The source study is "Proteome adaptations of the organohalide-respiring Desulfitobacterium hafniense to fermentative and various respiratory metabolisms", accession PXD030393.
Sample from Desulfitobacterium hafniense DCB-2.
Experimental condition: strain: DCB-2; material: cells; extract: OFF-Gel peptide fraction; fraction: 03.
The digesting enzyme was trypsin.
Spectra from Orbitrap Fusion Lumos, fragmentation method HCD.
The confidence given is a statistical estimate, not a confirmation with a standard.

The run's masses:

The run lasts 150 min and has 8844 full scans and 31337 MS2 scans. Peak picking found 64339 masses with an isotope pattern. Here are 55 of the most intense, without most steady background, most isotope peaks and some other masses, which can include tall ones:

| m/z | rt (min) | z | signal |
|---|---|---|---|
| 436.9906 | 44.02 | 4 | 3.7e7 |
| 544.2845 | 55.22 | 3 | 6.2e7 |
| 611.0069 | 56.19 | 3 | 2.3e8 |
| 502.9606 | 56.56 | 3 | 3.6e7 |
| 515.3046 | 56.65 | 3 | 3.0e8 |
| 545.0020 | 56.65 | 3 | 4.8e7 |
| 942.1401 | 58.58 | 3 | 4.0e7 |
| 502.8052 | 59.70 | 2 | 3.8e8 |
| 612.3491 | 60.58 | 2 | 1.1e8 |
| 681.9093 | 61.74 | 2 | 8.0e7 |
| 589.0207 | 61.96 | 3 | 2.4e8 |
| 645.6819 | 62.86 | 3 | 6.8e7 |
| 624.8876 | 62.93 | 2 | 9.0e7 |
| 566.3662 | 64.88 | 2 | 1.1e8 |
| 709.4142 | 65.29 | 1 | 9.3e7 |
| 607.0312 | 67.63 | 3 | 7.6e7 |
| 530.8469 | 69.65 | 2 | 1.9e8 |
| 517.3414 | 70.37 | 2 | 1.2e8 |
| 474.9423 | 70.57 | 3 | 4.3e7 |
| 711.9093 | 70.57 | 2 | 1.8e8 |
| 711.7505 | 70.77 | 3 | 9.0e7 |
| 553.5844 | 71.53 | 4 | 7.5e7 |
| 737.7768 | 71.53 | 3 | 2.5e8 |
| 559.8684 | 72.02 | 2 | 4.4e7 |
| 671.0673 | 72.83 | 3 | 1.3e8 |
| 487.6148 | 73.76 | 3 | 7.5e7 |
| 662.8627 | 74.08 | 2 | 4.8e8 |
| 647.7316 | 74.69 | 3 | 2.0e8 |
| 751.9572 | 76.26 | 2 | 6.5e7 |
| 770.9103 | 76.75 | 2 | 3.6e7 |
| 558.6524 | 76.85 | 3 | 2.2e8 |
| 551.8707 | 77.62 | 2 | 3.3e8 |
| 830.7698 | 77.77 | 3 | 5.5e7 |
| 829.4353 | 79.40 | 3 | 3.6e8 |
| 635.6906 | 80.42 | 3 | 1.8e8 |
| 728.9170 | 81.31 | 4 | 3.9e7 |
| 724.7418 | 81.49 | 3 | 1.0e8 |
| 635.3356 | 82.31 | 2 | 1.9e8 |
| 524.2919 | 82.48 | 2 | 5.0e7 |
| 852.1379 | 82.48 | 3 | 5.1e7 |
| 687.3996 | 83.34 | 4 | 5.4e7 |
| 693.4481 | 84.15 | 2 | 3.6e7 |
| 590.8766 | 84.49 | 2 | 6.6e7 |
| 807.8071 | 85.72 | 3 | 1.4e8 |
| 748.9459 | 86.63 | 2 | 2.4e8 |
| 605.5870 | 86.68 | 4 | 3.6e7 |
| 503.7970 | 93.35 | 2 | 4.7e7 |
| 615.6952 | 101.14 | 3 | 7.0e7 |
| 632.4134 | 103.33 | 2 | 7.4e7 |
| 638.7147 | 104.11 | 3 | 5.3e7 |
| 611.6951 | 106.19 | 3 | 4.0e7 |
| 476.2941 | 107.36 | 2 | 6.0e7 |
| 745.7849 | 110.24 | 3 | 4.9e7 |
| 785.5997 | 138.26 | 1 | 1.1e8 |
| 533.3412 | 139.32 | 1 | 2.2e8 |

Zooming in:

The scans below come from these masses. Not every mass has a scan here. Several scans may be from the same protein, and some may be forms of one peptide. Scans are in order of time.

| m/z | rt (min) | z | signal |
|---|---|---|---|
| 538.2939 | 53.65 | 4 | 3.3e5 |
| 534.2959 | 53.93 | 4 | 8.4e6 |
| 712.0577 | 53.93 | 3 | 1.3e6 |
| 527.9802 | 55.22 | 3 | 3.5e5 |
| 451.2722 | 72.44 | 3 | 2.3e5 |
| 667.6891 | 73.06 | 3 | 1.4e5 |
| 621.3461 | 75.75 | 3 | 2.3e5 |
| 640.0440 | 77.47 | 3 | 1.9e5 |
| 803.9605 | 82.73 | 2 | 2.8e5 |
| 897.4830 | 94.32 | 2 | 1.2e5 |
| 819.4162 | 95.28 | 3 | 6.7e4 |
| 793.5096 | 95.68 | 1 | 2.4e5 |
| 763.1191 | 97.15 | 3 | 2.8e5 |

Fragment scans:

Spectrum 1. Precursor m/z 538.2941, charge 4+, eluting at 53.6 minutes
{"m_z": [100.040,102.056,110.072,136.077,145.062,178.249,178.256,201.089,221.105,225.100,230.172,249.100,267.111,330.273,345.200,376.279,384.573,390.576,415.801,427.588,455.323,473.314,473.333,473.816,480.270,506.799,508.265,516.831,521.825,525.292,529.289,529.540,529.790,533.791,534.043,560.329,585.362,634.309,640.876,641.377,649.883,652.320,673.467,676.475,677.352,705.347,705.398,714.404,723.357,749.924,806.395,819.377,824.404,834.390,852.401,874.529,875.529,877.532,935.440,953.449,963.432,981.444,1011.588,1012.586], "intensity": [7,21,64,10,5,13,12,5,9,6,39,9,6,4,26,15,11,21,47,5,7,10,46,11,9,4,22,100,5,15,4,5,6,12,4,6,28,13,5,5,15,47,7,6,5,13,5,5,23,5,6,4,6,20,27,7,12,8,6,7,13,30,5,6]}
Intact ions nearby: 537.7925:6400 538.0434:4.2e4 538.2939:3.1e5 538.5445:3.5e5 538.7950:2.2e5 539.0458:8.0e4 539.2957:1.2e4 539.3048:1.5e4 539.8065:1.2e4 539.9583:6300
Peptide: no confident match

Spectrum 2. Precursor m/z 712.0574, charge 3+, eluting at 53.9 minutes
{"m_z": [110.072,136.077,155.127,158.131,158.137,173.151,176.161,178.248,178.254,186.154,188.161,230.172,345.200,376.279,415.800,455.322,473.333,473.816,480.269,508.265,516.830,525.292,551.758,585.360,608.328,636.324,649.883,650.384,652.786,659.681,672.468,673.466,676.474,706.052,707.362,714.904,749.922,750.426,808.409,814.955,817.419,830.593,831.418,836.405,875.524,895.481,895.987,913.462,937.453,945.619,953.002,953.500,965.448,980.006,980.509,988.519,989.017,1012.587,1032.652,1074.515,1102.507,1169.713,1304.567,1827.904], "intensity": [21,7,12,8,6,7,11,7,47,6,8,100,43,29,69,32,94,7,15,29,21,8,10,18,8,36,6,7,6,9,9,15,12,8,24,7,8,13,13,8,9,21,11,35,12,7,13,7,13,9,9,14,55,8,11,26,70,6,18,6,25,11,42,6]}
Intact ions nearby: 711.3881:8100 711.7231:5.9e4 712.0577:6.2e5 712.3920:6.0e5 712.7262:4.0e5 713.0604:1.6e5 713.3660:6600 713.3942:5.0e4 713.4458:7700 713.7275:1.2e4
Peptide: [TMT6plex]-DYQAEEHSDK[TMT6plex]PK[TMT6plex] [99%]
Fragment ions: 376.279: y1 | 473.333: y2 | 830.593: y3 | 415.800: y3++ | 945.619: y4 | 1032.652: y5 | 516.830: y5++ | 1169.713: y6 | 585.360: y6++ | 649.883: y7++ | 749.922: y9++ | 895.481: y11++ | 345.200: b1 | 508.265: b2 | 636.324: b3 | 707.362: b4 | 836.405: b5 | 965.448: b6 | 1102.507: b7 | 551.758: b7++ | 1304.567: b9 | 652.786: b9++ | 831.418: b10++ | 455.322: y2-H2O | 480.269: a2 | 608.328: a3 | 808.409: a5 | 937.453: a6 | 1074.515: a7 | 706.052: parent-H2O+++ | 110.072: immonium H | 136.077: immonium Y | 230.172: intact tag | 650.384: y7++ iso1 | 750.426: y9++ iso1 | 895.987: y11++ iso1

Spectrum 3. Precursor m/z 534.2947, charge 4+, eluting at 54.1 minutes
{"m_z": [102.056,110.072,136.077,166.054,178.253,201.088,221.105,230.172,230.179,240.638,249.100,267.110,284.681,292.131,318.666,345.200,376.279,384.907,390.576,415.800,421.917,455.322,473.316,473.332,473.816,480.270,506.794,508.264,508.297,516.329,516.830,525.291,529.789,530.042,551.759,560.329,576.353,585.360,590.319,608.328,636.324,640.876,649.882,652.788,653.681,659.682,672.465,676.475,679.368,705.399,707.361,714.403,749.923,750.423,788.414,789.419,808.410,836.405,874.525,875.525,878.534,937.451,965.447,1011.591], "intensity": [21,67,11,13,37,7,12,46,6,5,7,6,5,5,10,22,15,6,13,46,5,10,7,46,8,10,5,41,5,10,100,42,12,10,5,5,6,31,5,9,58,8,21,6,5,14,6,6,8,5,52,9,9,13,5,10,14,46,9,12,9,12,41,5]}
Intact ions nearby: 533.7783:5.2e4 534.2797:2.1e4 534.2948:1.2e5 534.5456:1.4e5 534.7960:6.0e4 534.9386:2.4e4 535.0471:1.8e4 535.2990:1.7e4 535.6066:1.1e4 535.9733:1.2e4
The same neutral mass as scan 2, at another charge and at about the same time. Shared peaks include scan 2's b9++, y1, y2, y3++, y5++, y6++, y7++ and y9++.
Peptide: [TMT6plex]-DYQAEEHSDK[TMT6plex]PK[TMT6plex] [99%]
Fragment ions: 376.279: y1 | 473.332: y2 | 415.800: y3++ | 473.316: y4++ | 516.830: y5++ | 585.360: y6++ | 390.576: y6+++ | 649.882: y7++ | 714.403: y8++ | 749.923: y9++ | 345.200: b1 | 508.264: b2 | 636.324: b3 | 707.361: b4 | 836.405: b5 | 965.447: b6 | 551.759: b7++ | 652.788: b9++ | 455.322: y2-H2O | 576.353: y6-H2O++ | 640.876: y7-H2O++ | 705.399: y8-H2O++ | 480.270: a2 | 608.328: a3 | 679.368: a4 | 808.410: a5 | 937.451: a6 | 529.789: parent-H2O++++ | 530.042: parent-NH3++++ | 201.088: internal-AE | 249.100: internal-EH-H2O | 267.110: internal-EH | 292.131: internal-YQ | 560.329: internal-SDK[TMT6plex] | 102.056: immonium E | 110.072: immonium H | 136.077: immonium Y | 230.172: intact tag | 473.816: y4++ iso1 | 750.423: y9++ iso1

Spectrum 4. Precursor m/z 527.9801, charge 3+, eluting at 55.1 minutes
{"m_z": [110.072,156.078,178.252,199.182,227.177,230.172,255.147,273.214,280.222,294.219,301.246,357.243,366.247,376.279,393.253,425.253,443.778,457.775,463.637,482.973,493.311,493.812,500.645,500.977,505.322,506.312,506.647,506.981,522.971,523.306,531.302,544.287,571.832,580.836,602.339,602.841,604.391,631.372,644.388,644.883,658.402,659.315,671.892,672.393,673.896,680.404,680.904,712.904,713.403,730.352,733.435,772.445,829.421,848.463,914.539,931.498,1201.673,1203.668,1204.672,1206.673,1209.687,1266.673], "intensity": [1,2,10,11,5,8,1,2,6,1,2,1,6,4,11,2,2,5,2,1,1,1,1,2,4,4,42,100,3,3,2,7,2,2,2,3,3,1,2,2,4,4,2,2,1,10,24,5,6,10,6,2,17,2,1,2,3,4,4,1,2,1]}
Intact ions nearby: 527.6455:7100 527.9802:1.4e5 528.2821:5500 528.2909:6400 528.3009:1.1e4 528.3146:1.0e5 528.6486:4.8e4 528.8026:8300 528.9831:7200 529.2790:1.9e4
Peptide: [TMT6plex]-K[TMT6plex]M[Oxidation]DEVEK[TMT6plex] [90%]
Fragment ions: 376.279: y1 | 505.322: y2 | 604.391: y3 | 733.435: y4 | 848.463: y5 | 294.219: b1++ | 425.253: b3++ | 931.498: y6-CH4SO | 914.539: b4-CH4SO | 506.647: parent-CH4SO+++ | 230.172: intact tag

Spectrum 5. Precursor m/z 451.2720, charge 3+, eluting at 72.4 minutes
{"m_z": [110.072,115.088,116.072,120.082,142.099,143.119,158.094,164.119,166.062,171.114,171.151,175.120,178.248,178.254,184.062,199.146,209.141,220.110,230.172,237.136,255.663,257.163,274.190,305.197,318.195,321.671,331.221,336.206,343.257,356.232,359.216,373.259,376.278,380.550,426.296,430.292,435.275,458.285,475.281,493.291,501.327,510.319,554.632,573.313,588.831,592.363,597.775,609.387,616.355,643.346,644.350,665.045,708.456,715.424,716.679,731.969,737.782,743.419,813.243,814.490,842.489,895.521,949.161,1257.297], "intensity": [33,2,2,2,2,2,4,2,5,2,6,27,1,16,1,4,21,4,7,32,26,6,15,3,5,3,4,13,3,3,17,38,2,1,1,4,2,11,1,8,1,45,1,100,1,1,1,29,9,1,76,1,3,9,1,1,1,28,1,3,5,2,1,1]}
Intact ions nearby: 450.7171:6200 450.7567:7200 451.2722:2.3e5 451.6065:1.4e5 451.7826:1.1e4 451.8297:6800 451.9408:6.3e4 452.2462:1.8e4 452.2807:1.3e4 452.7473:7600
Peptide: [TMT6plex]-EVDAVVHVVR [99%]
Fragment ions: 175.120: y1 | 274.190: y2 | 373.259: y3 | 510.319: y4 | 255.663: y4++ | 609.387: y5 | 305.197: y5++ | 708.456: y6 | 359.216: b1 | 458.285: b2 | 573.313: b3 | 644.350: b4 | 743.419: b5 | 842.489: b6 | 158.094: y1-NH3 | 257.163: y2-NH3 | 356.232: y3-NH3 | 493.291: y4-NH3 | 592.363: y5-NH3 | 331.221: a1 | 430.292: a2 | 616.355: a4 | 715.424: a5 | 814.490: a6 | 143.119: internal-AV-CO | 171.114: internal-AV | 171.151: internal-VV-CO | 199.146: internal-VV | 209.141: internal-VH-CO | 237.136: internal-VH | 336.206: internal-VVH | 435.275: internal-VVHV | 110.072: immonium H | 230.172: intact tag

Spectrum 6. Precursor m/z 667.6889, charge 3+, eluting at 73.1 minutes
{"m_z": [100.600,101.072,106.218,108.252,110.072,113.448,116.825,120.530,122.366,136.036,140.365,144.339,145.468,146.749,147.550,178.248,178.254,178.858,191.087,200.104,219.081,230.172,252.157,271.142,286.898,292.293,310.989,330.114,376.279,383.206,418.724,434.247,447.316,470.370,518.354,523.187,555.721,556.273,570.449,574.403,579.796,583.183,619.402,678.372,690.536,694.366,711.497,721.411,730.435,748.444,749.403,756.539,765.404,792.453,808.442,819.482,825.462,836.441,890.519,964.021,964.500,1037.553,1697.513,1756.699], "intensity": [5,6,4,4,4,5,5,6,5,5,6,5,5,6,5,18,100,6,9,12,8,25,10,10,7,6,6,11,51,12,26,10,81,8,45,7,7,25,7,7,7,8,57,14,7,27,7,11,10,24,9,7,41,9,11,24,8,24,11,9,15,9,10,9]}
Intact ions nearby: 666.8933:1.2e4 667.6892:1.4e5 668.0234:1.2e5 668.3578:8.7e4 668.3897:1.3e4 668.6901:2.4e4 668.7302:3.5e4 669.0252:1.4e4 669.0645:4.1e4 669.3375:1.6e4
Peptide: [TMT6plex]-STP[Oxidation]YAAQM[Oxidation]AAETAAK[TMT6plex] [35%]
Fragment ions: 376.279: y1 | 447.316: y2 | 518.354: y3 | 619.402: y4 | 748.444: y5 | 819.482: y6 | 890.519: y7 | 1037.553: y8 | 694.366: b4 | 765.404: b5 | 836.441: b6 | 964.500: b7 | 730.435: y5-H2O | 808.442: a6 | 191.087: internal-M[Oxidation]A-CO | 200.104: internal-AQ | 219.081: internal-M[Oxidation]A | 271.142: internal-AAQ | 101.072: immonium Q | 230.172: intact tag

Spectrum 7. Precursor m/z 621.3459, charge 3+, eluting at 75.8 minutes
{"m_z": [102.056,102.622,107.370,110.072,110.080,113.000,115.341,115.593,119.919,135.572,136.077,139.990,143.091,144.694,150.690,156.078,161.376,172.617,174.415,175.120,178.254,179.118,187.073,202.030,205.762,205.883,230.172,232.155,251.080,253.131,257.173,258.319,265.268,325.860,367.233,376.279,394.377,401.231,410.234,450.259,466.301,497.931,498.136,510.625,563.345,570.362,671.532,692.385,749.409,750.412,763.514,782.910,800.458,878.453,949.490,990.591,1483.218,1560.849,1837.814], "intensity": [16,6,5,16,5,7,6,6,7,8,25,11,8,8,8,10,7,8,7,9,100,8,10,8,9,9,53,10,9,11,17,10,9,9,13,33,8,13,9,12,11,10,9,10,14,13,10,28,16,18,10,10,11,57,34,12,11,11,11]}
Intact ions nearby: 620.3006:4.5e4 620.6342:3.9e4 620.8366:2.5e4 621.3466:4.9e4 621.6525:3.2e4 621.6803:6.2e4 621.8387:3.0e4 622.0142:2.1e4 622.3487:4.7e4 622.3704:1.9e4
Peptide: [TMT6plex]-GYLEGEALTEGHK[TMT6plex] [99%]
Fragment ions: 376.279: y1 | 257.173: y2++ | 570.362: y3 | 800.458: y5 | 450.259: b2 | 563.345: b3 | 692.385: b4 | 749.409: b5 | 878.453: b6 | 949.490: b7 | 102.056: immonium E | 110.072: immonium H | 136.077: immonium Y | 230.172: intact tag

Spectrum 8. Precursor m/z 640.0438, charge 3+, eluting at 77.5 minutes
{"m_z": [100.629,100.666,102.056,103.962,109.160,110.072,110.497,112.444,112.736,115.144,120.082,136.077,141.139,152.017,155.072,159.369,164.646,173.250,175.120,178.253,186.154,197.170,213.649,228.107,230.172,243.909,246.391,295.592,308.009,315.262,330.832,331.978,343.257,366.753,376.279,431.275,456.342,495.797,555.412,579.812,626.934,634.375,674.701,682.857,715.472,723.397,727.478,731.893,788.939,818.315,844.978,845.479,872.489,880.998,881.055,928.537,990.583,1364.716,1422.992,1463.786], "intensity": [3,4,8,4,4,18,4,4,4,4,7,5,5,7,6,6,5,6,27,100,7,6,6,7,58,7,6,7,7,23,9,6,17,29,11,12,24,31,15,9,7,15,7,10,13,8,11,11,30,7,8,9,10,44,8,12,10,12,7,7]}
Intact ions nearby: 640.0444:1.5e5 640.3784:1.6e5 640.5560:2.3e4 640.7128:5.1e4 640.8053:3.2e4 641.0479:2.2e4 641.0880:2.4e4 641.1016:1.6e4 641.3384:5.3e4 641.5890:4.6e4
Peptide: [TMT6plex]-LIVGNSDEESLK[TMT6plex]R [95%]
Fragment ions: 175.120: y1 | 366.753: y4++ | 431.275: y5++ | 990.583: y6 | 495.797: y6++ | 731.893: y11++ | 343.257: b1 | 456.342: b2 | 555.412: b3 | 928.537: b7 | 715.472: y4-NH3 | 315.262: a1 | 102.056: immonium E | 230.172: intact tag

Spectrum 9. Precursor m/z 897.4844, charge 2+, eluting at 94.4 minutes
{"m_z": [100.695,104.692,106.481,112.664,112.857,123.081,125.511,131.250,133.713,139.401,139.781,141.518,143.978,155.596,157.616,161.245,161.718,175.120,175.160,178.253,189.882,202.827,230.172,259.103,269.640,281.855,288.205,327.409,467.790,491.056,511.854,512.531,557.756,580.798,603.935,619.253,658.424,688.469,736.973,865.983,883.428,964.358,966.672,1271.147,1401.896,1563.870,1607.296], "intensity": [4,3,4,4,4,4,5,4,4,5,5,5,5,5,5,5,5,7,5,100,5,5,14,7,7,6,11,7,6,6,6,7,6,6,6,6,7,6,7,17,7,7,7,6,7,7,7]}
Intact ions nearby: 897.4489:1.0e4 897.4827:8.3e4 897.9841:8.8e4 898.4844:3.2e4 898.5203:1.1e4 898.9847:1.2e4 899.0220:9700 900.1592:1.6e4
Peptide: no reliable match

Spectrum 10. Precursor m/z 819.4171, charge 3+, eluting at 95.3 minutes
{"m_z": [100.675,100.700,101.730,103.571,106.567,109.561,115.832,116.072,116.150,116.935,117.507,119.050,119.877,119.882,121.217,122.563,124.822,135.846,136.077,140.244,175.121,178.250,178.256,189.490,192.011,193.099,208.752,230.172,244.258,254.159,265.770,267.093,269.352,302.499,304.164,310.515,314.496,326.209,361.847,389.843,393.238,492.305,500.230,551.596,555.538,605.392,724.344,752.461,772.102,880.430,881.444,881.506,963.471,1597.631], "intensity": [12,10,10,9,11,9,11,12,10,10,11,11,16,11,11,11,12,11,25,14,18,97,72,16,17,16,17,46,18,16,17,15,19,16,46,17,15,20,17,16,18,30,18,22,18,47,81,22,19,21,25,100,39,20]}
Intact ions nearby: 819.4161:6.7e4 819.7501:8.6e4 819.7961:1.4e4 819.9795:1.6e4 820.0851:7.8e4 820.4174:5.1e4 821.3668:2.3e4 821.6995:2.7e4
Peptide: [TMT6plex]-YVLFEYGTGAVM[Oxidation]GVPAHDER [90%]
Fragment ions: 175.121: y1 | 304.164: y2 | 724.344: y6 | 880.430: y8 | 393.238: b1 | 492.305: b2 | 605.392: b3 | 752.461: b4 | 881.506: b5 | 963.471: y9-CH4SO | 136.077: immonium Y | 230.172: intact tag

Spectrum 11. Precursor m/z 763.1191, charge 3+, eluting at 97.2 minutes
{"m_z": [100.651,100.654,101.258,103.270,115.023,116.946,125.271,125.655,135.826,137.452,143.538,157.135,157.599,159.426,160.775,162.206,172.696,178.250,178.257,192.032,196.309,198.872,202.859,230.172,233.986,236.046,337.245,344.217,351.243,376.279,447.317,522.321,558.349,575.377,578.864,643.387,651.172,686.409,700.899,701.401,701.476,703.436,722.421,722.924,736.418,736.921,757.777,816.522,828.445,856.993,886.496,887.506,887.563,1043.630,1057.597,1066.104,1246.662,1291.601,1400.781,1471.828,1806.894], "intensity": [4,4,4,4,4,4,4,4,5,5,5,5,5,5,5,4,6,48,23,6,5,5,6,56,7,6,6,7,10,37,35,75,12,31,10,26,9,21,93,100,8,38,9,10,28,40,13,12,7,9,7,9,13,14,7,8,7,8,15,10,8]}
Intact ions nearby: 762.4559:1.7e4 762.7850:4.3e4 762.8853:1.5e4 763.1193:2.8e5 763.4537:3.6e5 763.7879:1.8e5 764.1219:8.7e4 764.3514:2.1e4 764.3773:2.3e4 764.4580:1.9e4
Peptide: [TMT6plex]-NK[TMT6plex]LNDLEDALQQAK[TMT6plex] [99%]
Fragment ions: 376.279: y1 | 447.317: y2 | 575.377: y3 | 703.436: y4 | 816.522: y5 | 887.563: y6 | 344.217: b1 | 701.476: b2 | 351.243: b2++ | 1043.630: b5 | 522.321: b5++ | 578.864: b6++ | 643.387: b7++ | 1400.781: b8 | 700.899: b8++ | 1471.828: b9 | 736.418: b9++ | 856.993: b11++ | 558.349: y3-NH3 | 686.409: y4-NH3 | 230.172: intact tag | 701.401: b8++ iso1 | 736.921: b9++ iso1

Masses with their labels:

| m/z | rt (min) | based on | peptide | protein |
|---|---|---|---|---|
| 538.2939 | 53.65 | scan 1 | unlabelled | - |
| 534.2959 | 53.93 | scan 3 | [TMT6plex]-DYQAEEHSDK[TMT6plex]PK[TMT6plex] | leuS |
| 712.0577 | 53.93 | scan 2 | [TMT6plex]-DYQAEEHSDK[TMT6plex]PK[TMT6plex] | leuS |
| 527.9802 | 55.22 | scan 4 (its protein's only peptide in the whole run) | [TMT6plex]-K[TMT6plex]M[Oxidation]DEVEK[TMT6plex] | Multidrug export protein MepA (B8FW65) (rests on one peptide) |
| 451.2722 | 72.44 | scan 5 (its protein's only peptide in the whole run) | [TMT6plex]-EVDAVVHVVR | ychF (rests on one peptide) |
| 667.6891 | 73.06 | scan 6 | [TMT6plex]-STP[Oxidation]YAAQM[Oxidation]AAETAAK[TMT6plex] (only a guess) | rpsK, if the peptide is right |
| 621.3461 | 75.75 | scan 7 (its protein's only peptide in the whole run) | [TMT6plex]-GYLEGEALTEGHK[TMT6plex] | Peptidase M56 BlaR1 (B8FRP3) (rests on one peptide) |
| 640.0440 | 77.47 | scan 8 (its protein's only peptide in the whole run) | [TMT6plex]-LIVGNSDEESLK[TMT6plex]R | Uncharacterized protein (B8FW30) (rests on one peptide) |
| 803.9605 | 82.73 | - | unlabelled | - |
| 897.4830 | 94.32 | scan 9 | unlabelled | - |
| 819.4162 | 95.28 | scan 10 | [TMT6plex]-YVLFEYGTGAVM[Oxidation]GVPAHDER | leuS |
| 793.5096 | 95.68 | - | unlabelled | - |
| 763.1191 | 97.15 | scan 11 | [TMT6plex]-NK[TMT6plex]LNDLEDALQQAK[TMT6plex] | KRT1 of Homo sapiens (or a close relative), a contaminant |

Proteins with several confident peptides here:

- Scans 2, 3 and 10: 2 peptides of Leucine--tRNA ligase (leuS, B8FUR3). These scans cover residues 23-34 and 328-347 of its 827 residues.